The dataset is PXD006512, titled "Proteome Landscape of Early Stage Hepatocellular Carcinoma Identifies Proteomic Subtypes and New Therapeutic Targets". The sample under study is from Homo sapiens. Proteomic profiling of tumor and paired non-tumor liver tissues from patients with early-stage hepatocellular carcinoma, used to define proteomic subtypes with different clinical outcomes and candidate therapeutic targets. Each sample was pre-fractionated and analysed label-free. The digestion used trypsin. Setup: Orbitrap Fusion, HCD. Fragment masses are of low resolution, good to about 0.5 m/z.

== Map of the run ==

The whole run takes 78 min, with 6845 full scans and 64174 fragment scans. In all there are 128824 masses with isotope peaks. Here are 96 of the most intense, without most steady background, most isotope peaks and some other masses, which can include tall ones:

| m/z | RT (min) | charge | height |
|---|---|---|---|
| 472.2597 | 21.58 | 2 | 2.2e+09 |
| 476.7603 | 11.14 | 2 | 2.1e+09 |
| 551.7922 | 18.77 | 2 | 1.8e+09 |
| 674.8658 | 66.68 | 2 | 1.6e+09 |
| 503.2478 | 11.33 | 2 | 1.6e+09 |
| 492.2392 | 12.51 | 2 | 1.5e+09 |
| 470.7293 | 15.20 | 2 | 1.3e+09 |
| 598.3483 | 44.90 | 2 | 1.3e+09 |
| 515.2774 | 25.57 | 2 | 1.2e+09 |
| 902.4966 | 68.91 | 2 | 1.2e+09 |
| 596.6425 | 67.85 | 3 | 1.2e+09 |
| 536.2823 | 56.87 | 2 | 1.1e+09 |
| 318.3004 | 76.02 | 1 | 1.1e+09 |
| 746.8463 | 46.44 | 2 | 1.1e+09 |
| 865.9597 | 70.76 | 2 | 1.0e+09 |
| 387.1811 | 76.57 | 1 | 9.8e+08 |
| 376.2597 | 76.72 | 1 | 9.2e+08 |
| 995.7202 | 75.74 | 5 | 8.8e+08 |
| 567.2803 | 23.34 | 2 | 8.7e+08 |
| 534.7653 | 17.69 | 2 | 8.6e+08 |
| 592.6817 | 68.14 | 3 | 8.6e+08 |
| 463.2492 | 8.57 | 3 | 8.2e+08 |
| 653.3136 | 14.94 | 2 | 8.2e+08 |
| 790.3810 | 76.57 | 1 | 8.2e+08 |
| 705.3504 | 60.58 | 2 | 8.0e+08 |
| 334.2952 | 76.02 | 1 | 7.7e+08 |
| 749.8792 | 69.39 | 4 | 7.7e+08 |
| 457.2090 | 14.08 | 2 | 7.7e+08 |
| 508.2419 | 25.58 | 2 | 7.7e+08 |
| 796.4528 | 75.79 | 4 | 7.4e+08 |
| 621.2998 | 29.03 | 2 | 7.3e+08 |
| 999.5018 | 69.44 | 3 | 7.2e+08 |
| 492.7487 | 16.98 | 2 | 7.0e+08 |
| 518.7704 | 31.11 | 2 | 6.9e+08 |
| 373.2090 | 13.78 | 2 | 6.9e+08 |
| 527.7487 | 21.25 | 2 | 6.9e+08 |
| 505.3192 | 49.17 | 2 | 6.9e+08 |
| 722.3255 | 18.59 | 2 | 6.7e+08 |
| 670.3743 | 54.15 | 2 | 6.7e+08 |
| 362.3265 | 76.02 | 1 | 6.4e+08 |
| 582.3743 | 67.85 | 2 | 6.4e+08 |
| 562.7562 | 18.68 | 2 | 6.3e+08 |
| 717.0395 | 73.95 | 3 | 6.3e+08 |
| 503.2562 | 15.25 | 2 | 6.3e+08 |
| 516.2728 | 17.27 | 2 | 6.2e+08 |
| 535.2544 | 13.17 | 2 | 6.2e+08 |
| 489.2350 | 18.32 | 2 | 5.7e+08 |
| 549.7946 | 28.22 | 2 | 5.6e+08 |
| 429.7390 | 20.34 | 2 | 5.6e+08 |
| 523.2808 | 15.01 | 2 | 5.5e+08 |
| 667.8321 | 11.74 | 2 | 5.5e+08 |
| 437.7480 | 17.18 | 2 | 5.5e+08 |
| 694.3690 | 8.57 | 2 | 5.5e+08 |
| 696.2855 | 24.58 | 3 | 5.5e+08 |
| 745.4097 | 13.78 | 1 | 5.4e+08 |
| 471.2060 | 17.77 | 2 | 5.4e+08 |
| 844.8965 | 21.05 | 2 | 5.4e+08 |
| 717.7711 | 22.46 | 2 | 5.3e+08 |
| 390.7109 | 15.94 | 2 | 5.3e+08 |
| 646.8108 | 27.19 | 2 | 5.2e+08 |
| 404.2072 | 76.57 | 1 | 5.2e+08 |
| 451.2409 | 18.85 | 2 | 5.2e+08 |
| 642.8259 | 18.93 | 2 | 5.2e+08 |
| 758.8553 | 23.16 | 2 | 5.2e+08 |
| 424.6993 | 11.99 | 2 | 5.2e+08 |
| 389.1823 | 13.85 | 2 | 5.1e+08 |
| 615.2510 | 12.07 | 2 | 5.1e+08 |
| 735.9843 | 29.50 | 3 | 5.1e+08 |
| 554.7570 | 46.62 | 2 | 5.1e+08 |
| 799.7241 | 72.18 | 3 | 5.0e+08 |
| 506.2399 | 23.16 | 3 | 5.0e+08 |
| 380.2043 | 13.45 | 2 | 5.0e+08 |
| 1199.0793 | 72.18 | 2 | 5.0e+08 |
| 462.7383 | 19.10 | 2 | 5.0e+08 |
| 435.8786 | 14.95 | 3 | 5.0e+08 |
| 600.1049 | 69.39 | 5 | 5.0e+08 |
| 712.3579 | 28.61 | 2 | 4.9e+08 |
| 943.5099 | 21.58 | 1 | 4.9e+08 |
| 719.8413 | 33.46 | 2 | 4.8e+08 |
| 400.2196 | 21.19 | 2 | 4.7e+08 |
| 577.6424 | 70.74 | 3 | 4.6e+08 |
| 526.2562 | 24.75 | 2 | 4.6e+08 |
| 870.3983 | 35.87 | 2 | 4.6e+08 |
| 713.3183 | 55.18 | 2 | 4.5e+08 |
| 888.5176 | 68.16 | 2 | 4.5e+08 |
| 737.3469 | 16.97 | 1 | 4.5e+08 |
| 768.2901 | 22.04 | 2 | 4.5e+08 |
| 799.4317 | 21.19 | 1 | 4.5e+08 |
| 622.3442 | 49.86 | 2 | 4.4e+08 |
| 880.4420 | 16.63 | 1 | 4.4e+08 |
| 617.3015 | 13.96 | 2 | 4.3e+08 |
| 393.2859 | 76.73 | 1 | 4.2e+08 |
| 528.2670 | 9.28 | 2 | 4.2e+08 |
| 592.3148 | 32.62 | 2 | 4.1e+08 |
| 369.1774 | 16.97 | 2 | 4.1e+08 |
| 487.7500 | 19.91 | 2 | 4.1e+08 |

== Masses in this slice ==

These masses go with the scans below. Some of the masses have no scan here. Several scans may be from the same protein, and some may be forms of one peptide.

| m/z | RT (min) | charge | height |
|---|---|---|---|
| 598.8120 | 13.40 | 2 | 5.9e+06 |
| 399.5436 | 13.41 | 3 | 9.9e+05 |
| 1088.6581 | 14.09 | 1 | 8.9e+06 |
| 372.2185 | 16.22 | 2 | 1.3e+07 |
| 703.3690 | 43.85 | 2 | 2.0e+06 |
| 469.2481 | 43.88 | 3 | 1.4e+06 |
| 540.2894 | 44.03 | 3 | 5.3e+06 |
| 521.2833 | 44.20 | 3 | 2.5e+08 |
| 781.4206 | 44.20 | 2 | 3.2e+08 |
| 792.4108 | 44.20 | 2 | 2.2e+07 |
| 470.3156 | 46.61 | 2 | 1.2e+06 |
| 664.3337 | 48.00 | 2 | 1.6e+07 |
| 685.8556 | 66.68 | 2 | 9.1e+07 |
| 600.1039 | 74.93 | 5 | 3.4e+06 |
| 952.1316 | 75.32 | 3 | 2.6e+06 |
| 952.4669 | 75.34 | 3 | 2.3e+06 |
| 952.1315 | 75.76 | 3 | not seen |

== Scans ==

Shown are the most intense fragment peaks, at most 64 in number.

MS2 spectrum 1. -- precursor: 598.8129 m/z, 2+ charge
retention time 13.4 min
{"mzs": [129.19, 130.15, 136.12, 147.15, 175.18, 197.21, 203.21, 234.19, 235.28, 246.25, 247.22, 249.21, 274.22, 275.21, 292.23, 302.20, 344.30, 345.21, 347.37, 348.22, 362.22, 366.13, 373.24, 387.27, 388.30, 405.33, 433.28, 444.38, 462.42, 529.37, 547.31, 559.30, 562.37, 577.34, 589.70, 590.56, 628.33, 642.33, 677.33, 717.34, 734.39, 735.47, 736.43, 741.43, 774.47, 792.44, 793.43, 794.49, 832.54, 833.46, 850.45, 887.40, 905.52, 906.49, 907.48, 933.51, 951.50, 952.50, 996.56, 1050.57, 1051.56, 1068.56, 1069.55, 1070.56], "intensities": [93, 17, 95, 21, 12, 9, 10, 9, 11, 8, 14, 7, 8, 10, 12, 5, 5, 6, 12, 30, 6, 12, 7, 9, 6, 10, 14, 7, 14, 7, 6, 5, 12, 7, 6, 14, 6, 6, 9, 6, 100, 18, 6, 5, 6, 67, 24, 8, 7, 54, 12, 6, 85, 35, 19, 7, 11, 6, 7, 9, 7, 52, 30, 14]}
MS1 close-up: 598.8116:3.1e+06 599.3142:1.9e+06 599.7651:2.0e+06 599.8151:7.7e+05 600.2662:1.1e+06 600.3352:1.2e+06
Ion assignments:
  129.19 y1-H2O
  136.12 immonium Y
  147.15 y1
  246.25 y2
  274.22 b2-H2O
  275.21 b2-NH3
  292.23 b2
  347.37 y3
  387.27 b3-H2O
  405.33 b3
  462.42 y4 or b4
  559.30 y5-H2O
  577.34 y5
  735.47 y7 or b7
  774.47 y8-H2O
  792.44 y8
  793.43 y8 13C
  832.54 b8-H2O
  833.46 b8-NH3
  850.45 b8
  905.52 y9
  906.49 y9 13C
  933.51 b9-H2O
  951.50 b9
  952.50 b9 13C
  1050.57 b10
  1068.56 y10
  1069.55 y10 13C
Likeliest peptide: KYLGGTDDTVK
Posterior probability: 99%

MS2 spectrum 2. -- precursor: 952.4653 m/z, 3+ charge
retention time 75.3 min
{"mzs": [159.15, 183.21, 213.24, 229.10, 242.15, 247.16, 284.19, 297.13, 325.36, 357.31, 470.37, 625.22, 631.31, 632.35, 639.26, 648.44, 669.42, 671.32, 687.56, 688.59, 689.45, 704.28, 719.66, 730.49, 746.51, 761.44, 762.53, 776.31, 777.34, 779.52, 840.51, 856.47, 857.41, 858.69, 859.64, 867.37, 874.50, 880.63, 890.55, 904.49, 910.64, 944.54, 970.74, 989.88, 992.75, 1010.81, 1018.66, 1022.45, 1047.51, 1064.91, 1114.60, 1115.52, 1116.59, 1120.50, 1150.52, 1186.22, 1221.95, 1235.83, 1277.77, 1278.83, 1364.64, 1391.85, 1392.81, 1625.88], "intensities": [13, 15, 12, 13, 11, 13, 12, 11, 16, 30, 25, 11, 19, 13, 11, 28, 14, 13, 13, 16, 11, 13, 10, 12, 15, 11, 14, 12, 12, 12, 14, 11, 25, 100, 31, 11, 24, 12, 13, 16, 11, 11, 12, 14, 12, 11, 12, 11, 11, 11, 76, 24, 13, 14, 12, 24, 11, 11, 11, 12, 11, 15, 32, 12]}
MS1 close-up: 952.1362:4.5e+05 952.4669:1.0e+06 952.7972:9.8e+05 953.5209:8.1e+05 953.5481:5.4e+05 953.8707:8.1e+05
Ion assignments:
  159.15 immonium W
  631.31 y5 or b5-NH3
  648.44 b5
  761.44 b6
  856.47 b7-H2O
  857.41 b7-NH3
  874.50 b7
  904.49 y8
  910.64 b15-H2O++
  1047.51 y18++
  1114.60 y10
  1115.52 y10 13C
  1277.77 y11
  1364.64 y12
Likeliest peptide: QEFGWLIPM[Oxidation]QLMSYPLSEGQLDQK as its M+1 isotope
Posterior probability: 50%
Lower-ranked matches: QEFGWLIPMQLM[Oxidation]SYPLSEGQLDQK as its M+1 isotope, 40%
Positional isomers that this scan does not fully resolve.

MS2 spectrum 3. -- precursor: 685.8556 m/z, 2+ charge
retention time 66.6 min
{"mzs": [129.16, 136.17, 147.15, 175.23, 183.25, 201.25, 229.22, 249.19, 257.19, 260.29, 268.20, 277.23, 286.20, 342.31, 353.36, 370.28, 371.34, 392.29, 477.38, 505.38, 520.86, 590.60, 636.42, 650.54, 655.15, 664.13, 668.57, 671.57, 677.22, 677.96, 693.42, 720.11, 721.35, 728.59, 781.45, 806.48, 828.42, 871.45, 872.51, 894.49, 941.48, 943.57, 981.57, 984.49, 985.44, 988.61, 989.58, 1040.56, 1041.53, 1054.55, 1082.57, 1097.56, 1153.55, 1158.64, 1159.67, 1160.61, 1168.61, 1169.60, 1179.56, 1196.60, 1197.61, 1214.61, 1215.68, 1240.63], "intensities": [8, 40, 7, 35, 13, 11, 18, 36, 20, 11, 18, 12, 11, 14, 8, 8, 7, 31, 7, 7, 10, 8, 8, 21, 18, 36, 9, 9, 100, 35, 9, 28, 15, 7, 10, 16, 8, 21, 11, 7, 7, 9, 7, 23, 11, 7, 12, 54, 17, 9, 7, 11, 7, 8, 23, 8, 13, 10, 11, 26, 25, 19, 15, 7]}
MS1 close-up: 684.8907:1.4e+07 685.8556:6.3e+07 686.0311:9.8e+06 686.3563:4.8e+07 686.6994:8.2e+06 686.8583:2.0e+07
Ion assignments:
  129.16 b2
  175.23 y1
  229.22 a3
  257.19 b3
  342.31 a4
  353.36 b4-NH3
  370.28 b4
  392.29 y6-H2O++
  650.54 y5 or y11++
  677.22 precursor-H2O++
  693.42 a7
  871.45 y7-NH3
  872.51 y7-NH3 13C
  981.57 b9
  984.49 y8-NH3
  985.44 y8-NH3 13C
  1082.57 b10
  1097.56 y9-NH3
  1179.56 b11-NH3
  1196.60 b11
Likeliest peptide: AGQLLSELFTNR with a sodium ion in place of a proton (+21.982 Da) (unlocalised)
Posterior probability: 75%
Lower-ranked matches: AGQLISELFTNR + a sodium ion in place of a proton (+21.982 Da) (site open), 15%
Leucine and isoleucine cannot be told apart here.

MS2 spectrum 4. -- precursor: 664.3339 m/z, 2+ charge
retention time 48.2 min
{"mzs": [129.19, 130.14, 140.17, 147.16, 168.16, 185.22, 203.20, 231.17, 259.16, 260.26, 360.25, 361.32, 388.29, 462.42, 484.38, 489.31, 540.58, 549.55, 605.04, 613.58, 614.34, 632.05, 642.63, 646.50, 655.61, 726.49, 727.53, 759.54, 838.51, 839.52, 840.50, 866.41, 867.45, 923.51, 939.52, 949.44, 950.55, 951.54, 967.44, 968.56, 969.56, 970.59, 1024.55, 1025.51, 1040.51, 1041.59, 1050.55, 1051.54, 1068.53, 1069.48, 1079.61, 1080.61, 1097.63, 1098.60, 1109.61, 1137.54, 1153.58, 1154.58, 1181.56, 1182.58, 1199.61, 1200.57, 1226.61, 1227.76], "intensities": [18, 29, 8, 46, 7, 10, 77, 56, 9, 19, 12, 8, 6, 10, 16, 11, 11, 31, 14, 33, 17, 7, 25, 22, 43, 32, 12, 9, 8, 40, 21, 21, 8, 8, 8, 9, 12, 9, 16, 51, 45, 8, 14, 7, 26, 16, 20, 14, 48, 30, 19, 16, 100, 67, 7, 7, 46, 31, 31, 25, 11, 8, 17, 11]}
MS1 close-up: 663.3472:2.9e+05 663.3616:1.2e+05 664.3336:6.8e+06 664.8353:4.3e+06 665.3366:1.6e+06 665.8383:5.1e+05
Ion assignments:
  129.19 y1-H2O
  130.14 y1-NH3
  147.16 y1
  203.20 a2
  231.17 b2
  260.26 y2
  360.25 b3
  361.32 y3
  462.42 y4
  489.31 b4
  549.55 y9++
  605.04 y10-H2O++
  655.61 precursor-H2O++
  726.49 y6
  727.53 y6 13C
  839.52 y7
  840.50 y7 13C
  866.41 b7
  867.45 b7 13C
  939.52 a8
  949.44 b8-H2O
  950.55 y8-H2O
  967.44 b8
  968.56 y8
  1040.51 a9
  1050.55 b9-H2O
  1051.54 b9-H2O 13C
  1068.53 b9
  1069.48 b9 13C
  1079.61 y9-H2O
  1097.63 y9
  1098.60 y9 13C
  1181.56 b10
  1182.58 b10 13C
  1226.61 y10
  1227.76 y10 13C
Likeliest peptide: TEEELLETTLK with a sodium ion in place of a proton (+21.982 Da); the site is not settled
Posterior probability: 90%

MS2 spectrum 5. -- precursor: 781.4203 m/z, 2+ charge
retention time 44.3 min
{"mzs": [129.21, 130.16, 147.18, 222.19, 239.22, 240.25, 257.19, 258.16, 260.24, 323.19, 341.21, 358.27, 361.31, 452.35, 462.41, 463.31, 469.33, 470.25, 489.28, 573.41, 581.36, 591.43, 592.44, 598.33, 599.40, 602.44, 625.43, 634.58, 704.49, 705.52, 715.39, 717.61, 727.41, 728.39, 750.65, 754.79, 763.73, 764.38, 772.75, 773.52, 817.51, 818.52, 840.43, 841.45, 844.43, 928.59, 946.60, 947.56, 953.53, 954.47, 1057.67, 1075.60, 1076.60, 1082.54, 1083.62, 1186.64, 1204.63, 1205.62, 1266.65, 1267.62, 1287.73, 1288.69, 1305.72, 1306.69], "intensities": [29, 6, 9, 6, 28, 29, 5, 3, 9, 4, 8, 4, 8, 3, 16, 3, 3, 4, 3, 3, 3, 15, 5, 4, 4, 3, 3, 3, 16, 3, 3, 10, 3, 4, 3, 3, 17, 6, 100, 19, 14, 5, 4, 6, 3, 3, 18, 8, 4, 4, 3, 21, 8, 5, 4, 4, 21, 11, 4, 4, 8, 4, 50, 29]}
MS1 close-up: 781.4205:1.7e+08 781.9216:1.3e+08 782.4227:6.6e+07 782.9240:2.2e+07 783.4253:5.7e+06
Against scan 4, this peptide measures about 234.17 Da heavier. Shared peaks include scan 4's y1, y2, y3 and y4.
Ion assignments:
  129.21 y1-H2O
  147.18 y1
  239.22 b2-H2O
  240.25 b2-NH3
  257.19 b2
  260.24 y2
  341.21 b3-NH3
  358.27 b3
  361.31 y3
  462.41 y4
  463.31 y4 13C
  469.33 b4-H2O
  470.25 b4-NH3
  573.41 y5-H2O
  591.43 y5
  592.44 y5 13C
  598.33 b5-H2O
  704.49 y6
  705.52 y6 13C
  717.61 y12++
  727.41 b6-H2O
  728.39 b6-NH3
  772.75 precursor-H2O++
  817.51 y7
  818.52 y7 13C
  840.43 b7-H2O
  841.45 b7-NH3
  928.59 y8-H2O
  946.60 y8
  947.56 y8 13C
  953.53 b8-H2O
  1057.67 y9-H2O
  1075.60 y9
  1076.60 y9 13C
  1082.54 b9-H2O
  1186.64 y10-H2O
  1204.63 y10
  1205.62 y10 13C
  1287.73 y11-H2O
  1305.72 y11
  1306.69 y11 13C
Likeliest peptide: QKTEEELLETTLK
Posterior probability: 99%

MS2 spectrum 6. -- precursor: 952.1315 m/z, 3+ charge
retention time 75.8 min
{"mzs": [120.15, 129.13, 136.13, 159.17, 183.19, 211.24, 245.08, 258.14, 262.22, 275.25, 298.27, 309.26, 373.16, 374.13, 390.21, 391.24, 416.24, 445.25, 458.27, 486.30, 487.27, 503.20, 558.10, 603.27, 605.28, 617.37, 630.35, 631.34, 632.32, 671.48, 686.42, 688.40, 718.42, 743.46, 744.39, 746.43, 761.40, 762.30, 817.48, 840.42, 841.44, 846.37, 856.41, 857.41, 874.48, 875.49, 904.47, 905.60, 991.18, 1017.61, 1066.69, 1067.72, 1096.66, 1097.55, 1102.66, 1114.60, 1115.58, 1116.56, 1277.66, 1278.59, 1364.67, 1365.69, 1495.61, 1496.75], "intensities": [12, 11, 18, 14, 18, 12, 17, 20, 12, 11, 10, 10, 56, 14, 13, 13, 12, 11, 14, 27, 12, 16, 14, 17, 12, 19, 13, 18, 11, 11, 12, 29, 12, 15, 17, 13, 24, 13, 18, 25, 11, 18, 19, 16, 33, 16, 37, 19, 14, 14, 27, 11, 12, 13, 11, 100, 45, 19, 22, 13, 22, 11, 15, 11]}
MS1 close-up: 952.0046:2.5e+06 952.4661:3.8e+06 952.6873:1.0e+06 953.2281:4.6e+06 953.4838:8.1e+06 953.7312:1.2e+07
Ion assignments:
  120.15 immonium F
  129.13 y1-H2O
  136.13 immonium Y
  159.17 immonium W
  258.14 b2
  275.25 y2
  373.16 y3-NH3
  374.13 y3-NH3 13C
  390.21 y3
  445.25 b4-NH3
  486.30 y4-NH3 or b8++
  503.20 y4
  631.34 y5
  688.40 y6
  743.46 b6-H2O
  744.39 b6-NH3
  761.40 b6
  762.30 b6 13C
  817.48 y7
  856.41 b7-H2O
  874.48 b7
  875.49 b7 13C
  904.47 y8
  905.60 y8 13C
  991.18 y17++
  1017.61 y9
  1097.55 y10-NH3
  1114.60 y10
  1115.58 y10 13C
  1277.66 y11
  1278.59 y11 13C
  1364.67 y12
  1365.69 y12 13C
  1495.61 y13
  1496.75 y13 13C
Likeliest peptide: QEFGWLIPM[Oxidation]QLMSYPLSEGQLDQK
Posterior probability: 60%
Lower-ranked matches: QEFGWLIPMQLM[Oxidation]SYPLSEGQLDQK, 35%
Positional isomers that this scan does not fully resolve.

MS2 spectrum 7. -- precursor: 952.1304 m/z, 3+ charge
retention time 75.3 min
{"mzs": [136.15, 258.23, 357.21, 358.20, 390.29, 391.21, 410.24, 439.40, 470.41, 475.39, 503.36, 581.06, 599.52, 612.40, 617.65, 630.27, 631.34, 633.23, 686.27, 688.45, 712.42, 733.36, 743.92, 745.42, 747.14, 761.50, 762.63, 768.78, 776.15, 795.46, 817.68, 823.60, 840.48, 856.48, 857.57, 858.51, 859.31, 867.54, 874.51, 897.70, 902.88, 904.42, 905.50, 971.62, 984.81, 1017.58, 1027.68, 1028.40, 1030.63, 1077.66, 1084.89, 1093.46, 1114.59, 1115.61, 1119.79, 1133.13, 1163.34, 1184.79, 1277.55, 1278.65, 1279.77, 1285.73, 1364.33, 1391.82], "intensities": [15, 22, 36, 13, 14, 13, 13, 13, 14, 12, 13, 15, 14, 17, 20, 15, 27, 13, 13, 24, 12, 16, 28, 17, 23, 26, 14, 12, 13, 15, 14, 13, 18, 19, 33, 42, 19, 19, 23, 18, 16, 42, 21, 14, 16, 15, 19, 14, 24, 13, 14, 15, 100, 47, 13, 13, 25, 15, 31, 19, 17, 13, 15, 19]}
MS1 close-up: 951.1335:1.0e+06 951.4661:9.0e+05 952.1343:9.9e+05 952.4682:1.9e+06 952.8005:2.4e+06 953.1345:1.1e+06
Ion assignments:
  136.15 immonium Y
  258.23 b2 or y2-NH3
  390.29 y3
  503.36 y4
  630.27 b5-H2O
  631.34 y5
  688.45 y6
  733.36 a6
  761.50 b6
  762.63 b6 13C
  856.48 b7-H2O
  857.57 b7-NH3
  874.51 b7
  904.42 y8
  905.50 y8 13C
  971.62 b8
  1017.58 y9
  1114.59 y10
  1115.61 y10 13C
  1277.55 y11
  1278.65 y11 13C
Likeliest peptide: QEFGWLIPMQLM[Oxidation]SYPLSEGQLDQK
Posterior probability: 55%
Lower-ranked matches: QEFGWLIPM[Oxidation]QLMSYPLSEGQLDQK, 45%
Positional isomers that this scan does not fully resolve.

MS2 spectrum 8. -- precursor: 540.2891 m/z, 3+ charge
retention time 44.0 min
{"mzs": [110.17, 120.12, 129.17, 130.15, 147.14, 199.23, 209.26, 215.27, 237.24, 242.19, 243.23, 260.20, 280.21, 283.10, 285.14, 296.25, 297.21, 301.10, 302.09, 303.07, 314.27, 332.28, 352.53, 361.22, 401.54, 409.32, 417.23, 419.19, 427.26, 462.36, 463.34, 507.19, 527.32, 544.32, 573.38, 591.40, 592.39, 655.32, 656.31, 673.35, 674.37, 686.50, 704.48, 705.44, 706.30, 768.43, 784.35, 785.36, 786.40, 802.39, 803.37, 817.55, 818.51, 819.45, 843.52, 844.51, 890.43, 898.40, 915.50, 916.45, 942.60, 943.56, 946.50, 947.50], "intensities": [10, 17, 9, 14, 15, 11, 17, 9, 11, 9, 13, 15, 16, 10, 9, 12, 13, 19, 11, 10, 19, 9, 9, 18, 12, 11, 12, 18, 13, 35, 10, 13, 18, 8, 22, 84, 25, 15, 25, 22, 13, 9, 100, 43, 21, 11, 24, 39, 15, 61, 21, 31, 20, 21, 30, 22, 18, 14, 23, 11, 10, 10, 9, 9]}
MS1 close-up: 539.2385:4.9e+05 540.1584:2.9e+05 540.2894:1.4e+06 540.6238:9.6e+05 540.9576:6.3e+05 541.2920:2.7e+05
Compared with scan 5, this peptide measures about 57.02 Da heavier. The peaks in common include scan 5's y1, y2, y3, y4, y5, y6, y7 and y8. Shifted by that mass: that scan's b2 to 314.27.
Ion assignments:
  129.17 y1-H2O
  130.15 y1-NH3
  147.14 y1
  242.19 y2-H2O
  243.23 y2-NH3
  260.20 y2
  296.25 b2-H2O or y5++
  297.21 b2-NH3
  314.27 b2
  361.22 y3
  409.32 y7++
  462.36 y4
  463.34 y4 13C
  527.32 b4-NH3
  544.32 b4
  573.38 y5-H2O
  591.40 y5
  592.39 y5 13C
  655.32 b5-H2O
  656.31 b5-NH3
  673.35 b5
  704.48 y6
  705.44 y6 13C
  784.35 b6-H2O
  802.39 b6
  803.37 b6 13C
  817.55 y7
  818.51 y7 13C
  915.50 b7
  916.45 b7 13C
  946.50 y8
Likeliest peptide: QK[Carbamidomethyl]TEEELLETTLK
Posterior probability: 70%

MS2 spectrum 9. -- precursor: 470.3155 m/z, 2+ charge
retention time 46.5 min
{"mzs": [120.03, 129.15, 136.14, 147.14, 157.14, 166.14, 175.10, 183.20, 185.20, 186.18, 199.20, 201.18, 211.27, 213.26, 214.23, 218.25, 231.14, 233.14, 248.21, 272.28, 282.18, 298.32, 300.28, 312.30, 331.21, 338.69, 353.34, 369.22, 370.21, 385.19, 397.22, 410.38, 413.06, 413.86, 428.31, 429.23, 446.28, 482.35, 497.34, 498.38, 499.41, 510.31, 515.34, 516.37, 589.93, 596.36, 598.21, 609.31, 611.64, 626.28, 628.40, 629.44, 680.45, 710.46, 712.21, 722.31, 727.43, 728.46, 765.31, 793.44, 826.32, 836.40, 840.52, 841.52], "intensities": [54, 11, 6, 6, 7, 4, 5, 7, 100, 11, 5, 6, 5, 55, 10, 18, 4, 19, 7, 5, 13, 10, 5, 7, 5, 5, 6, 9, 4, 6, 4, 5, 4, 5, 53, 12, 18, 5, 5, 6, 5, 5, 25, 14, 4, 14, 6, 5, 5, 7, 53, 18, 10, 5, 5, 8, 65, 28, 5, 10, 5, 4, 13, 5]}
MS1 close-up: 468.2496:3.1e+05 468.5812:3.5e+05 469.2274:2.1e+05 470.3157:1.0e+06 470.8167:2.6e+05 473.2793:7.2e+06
Ion assignments:
  129.15 y1-H2O
  147.14 y1
  185.20 a2
  201.18 y2-NH3
  213.26 b2
  218.25 y2
  312.30 b3
  331.21 y3
  428.31 y4
  429.23 y4 13C
  497.34 y5-H2O
  498.38 y5-NH3
  515.34 y5
  609.31 b6
  628.40 y6
  629.44 y6 13C
  710.46 y7-NH3
  727.43 y7
  728.46 y7 13C
  793.44 b8
  840.52 y8
  841.52 y8 13C
Likeliest peptide: VLVLSPLAK
Posterior probability: 99%

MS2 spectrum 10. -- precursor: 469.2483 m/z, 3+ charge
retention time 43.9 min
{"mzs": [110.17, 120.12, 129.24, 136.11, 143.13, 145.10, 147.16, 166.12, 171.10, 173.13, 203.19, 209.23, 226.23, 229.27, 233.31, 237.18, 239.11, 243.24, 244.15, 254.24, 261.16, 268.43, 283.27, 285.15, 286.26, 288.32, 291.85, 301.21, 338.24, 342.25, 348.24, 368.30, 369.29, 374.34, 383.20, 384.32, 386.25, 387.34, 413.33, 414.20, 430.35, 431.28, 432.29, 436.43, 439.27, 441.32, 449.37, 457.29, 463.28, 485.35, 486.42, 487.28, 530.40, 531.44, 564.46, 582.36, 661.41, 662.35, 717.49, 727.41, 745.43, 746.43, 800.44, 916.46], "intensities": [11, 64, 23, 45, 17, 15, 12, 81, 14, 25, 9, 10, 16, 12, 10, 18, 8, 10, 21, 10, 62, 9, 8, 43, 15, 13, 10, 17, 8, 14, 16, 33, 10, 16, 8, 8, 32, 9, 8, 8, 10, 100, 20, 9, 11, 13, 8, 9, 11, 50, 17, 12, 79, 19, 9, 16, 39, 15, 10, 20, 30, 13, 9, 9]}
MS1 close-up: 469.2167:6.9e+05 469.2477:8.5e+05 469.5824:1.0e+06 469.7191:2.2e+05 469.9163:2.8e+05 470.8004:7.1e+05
Ion assignments:
  110.17 immonium H
  120.12 immonium F
  136.11 immonium Y
  143.13 b2++
  147.16 y1
  243.24 y2-H2O or b4++
  244.15 y2-NH3
  261.16 y2
  285.15 b2
  291.85 b5++
  368.30 b3-H2O
  369.29 b3-H2O 13C
  374.34 y3
  386.25 b3
  387.34 b3 13C
  431.28 y4
  432.29 y4 13C
  457.29 a4
  485.35 b4
  486.42 b4 13C
  530.40 y5
  531.44 y5 13C
  582.36 b5
  661.41 y6
  662.35 y6 13C
  727.41 b6-H2O
  745.43 b6
  746.43 b6 13C
Likeliest peptide: FHTVPYMVGINK
Posterior probability: 99%

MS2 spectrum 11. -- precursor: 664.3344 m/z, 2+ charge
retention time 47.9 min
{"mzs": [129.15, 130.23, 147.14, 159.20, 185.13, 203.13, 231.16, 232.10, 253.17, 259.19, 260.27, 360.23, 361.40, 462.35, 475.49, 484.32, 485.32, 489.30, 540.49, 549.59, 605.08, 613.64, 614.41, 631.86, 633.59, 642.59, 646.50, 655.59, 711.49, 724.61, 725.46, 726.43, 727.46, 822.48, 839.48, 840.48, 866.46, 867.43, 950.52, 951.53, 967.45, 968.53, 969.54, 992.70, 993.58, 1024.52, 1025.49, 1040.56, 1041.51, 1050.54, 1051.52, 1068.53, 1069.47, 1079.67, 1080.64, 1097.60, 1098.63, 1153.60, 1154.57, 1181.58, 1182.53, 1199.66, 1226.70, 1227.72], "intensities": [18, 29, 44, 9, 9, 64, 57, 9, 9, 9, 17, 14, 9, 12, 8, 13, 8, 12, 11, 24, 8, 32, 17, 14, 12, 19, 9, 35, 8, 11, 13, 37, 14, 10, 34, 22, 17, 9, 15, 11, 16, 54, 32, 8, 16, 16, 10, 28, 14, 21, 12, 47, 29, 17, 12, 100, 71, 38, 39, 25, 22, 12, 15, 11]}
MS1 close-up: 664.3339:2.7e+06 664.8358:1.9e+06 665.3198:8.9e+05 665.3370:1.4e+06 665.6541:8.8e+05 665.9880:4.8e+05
The same precursor as scan 4 and at about the same time. Recurring here: that scan's y2, y4, y6, y7, y8, y9, y9++ and y10.
Ion assignments:
  129.15 y1-H2O
  147.14 y1
  203.13 a2
  231.16 b2
  260.27 y2
  360.23 b3
  462.35 y4
  489.30 b4
  549.59 y9++
  613.64 y10++
  655.59 precursor-H2O++
  726.43 y6
  727.46 y6 13C
  822.48 y7-NH3
  839.48 y7
  840.48 y7 13C
  866.46 b7
  867.43 b7 13C
  950.52 y8-H2O
  967.45 b8
  968.53 y8
  969.54 y8 13C
  1050.54 b9-H2O
  1051.52 b9-H2O 13C
  1068.53 b9
  1069.47 b9 13C
  1097.60 y9
  1098.63 y9 13C
  1181.58 b10
  1182.53 b10 13C
  1226.70 y10
  1227.72 y10 13C
Likeliest peptide: TEEELLETTLK with a sodium ion in place of a proton (+21.982 Da); the site is not settled
Posterior probability: 90%

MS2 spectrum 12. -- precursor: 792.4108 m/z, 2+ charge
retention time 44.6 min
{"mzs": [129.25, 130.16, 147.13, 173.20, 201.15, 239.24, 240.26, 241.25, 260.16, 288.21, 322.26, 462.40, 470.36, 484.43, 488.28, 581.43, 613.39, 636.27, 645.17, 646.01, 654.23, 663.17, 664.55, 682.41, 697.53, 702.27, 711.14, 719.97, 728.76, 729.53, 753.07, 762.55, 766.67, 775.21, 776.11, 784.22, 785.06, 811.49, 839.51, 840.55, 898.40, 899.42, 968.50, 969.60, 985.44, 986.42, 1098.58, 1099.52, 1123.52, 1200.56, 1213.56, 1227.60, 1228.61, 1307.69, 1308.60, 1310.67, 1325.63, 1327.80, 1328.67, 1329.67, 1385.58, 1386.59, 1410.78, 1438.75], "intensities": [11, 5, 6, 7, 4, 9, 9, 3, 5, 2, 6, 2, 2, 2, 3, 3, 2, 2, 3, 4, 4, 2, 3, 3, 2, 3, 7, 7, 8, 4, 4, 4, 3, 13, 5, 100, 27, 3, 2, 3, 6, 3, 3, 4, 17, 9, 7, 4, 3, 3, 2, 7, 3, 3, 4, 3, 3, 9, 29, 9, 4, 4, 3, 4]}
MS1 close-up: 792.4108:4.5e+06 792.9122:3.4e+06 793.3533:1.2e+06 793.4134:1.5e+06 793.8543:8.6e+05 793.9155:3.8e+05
Relative to scan 5, this peptide measures about 21.98 Da heavier. Shared peaks include that scan's y1, y2 and y4. Shifted by that mass: that scan's y5 to 613.39, y7 to 839.51, y8 to 968.50, y11 to 1327.80.
Ion assignments:
  129.25 y1-H2O
  147.13 y1
  239.24 b2-H2O
  260.16 y2
  462.40 y4
  470.36 b4-NH3
  613.39 y5
  664.55 y11++
  784.22 precursor-NH3++
  839.51 y7
  840.55 b7-H2O
  968.50 y8
  1307.69 b11-NH3
  1310.67 y11-NH3
  1327.80 y11
  1438.75 y12-NH3
Likeliest peptide: QKTEEELLETTLK plus a sodium ion in place of a proton (+21.982 Da), site not determined
Posterior probability: 90%

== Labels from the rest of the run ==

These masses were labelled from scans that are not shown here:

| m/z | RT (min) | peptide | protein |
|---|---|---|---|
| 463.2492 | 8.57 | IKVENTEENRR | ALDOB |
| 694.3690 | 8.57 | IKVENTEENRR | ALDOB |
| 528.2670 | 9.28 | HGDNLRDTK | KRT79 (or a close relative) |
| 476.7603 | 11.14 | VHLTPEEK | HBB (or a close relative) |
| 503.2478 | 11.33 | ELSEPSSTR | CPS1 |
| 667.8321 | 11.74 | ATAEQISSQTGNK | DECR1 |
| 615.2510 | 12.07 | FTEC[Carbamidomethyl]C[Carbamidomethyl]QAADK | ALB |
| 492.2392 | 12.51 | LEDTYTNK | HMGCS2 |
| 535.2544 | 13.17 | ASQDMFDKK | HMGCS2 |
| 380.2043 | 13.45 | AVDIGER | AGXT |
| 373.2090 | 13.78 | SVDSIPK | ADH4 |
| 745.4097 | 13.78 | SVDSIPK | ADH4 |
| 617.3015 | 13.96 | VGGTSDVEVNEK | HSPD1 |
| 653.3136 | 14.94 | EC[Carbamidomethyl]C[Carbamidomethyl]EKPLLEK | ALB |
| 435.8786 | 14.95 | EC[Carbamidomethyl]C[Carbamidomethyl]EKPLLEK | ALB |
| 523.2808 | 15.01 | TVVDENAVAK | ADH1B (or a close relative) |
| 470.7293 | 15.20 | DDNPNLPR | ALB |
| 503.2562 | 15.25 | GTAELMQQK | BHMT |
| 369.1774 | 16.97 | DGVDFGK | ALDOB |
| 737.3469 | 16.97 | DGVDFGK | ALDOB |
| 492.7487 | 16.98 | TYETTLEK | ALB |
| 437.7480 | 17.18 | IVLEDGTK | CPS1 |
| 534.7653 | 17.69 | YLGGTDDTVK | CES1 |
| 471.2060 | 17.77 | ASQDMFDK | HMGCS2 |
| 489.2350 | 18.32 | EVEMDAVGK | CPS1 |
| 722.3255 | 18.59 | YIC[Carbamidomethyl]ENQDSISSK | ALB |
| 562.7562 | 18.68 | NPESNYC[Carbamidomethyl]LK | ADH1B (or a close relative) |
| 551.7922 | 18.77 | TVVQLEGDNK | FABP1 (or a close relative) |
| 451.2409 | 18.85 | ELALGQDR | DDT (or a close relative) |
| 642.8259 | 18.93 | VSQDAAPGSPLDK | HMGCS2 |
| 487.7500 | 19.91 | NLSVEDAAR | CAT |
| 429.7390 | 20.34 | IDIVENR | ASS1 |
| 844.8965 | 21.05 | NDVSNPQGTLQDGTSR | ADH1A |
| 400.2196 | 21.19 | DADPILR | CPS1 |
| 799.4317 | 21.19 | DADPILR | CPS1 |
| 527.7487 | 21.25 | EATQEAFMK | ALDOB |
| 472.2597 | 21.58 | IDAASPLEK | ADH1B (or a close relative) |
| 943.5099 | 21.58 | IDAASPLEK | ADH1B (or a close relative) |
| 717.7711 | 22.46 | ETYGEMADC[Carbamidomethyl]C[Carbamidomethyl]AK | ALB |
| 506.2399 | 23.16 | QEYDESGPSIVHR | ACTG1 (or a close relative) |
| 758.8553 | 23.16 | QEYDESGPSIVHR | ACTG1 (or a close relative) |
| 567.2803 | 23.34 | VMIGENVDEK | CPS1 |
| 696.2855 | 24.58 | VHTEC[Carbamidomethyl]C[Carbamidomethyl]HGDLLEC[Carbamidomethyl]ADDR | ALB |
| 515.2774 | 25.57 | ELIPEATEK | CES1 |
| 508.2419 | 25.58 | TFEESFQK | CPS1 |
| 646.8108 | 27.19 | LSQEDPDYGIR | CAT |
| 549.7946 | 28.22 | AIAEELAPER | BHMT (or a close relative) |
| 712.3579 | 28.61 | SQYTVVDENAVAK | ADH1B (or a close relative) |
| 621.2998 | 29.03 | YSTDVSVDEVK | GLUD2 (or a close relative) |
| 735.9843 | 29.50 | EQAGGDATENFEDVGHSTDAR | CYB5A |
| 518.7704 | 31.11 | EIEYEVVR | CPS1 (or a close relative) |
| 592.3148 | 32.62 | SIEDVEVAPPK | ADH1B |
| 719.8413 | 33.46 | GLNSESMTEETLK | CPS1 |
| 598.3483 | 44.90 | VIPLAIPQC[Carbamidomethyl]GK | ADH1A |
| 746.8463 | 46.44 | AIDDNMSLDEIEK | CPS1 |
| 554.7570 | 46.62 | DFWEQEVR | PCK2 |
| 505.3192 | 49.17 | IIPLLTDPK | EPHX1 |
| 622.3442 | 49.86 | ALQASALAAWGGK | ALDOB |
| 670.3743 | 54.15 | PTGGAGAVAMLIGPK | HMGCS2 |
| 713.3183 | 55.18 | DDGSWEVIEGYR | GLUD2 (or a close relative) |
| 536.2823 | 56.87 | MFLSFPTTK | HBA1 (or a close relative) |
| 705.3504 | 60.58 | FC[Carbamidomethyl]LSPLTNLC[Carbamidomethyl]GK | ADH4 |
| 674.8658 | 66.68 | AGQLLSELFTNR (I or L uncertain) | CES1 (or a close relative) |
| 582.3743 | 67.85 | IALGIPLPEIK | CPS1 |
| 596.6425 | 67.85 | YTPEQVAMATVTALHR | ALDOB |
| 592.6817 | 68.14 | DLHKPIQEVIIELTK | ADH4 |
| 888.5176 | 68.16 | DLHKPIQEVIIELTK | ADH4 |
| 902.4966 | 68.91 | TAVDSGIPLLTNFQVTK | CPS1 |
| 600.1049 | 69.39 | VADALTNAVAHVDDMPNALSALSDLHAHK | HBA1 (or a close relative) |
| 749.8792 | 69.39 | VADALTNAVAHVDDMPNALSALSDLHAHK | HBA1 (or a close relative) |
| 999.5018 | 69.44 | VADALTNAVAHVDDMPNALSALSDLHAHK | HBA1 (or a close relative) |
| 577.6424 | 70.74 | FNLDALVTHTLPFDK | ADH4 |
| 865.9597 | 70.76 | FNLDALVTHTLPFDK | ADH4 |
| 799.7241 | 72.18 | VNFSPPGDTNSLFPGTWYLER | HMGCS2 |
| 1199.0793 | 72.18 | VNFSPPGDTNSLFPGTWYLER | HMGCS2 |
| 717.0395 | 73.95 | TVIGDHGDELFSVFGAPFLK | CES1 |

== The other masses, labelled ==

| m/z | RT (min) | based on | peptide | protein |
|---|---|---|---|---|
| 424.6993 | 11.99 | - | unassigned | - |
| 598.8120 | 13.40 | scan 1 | KYLGGTDDTVK | CES1 |
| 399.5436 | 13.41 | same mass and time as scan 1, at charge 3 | KYLGGTDDTVK | CES1 |
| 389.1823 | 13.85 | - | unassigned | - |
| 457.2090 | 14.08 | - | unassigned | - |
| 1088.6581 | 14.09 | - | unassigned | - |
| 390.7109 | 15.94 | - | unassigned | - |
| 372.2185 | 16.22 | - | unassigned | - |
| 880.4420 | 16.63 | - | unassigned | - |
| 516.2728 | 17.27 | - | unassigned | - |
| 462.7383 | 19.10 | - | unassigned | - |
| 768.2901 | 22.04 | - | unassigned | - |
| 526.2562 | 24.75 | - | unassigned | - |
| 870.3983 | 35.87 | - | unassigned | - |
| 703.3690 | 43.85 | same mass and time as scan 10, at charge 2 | FHTVPYMVGINK | CES1 |
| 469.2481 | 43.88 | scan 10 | FHTVPYMVGINK | CES1 |
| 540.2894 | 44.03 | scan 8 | QK[Carbamidomethyl]TEEELLETTLK (uncertain) | CES1, if the peptide is right |
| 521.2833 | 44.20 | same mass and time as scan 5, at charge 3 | QKTEEELLETTLK | CES1 |
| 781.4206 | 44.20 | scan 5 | QKTEEELLETTLK | CES1 |
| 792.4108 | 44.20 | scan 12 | QKTEEELLETTLK with a sodium ion in place of a proton (+21.982 Da); the site is not settled | CES1 |
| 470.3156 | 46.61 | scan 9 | VLVLSPLAK | CES1 (or a close relative) |
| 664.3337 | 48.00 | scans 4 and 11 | TEEELLETTLK and a sodium ion in place of a proton (+21.982 Da), position not fixed by the fragments | CES1 |
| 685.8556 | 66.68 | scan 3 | AGQLLSELFTNR with a sodium ion in place of a proton (+21.982 Da) (unlocalised) (I or L uncertain) | CES1 (or a close relative) |
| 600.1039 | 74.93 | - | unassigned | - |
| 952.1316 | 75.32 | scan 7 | QEFGWLIPMQLM[Oxidation]SYPLSEGQLDQK (site uncertain) | CES1 |
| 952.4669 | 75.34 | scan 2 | QEFGWLIPM[Oxidation]QLMSYPLSEGQLDQK as its M+1 isotope (site uncertain) | CES1 |
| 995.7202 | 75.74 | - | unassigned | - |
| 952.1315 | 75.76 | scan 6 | QEFGWLIPM[Oxidation]QLMSYPLSEGQLDQK (site uncertain) | CES1 |
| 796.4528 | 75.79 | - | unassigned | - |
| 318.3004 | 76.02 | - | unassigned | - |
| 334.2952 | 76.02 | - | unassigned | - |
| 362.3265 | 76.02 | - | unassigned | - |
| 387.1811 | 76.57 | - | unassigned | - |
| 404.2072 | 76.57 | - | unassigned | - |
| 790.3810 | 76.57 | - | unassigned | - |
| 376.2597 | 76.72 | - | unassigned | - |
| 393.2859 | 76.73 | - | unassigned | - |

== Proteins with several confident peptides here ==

- Scans 1, 2, 3, 4, 5, 6, 7, 9, 10, 11 and 12: 7 peptides of Liver carboxylesterase 1 (CES1, P23141). These scans cover residues 93-104, 229-237, 288-300, 341-376 and 402-412 of its 567 residues. 2 of the peptides could also come from a close relative. Scan 8 may belong here too.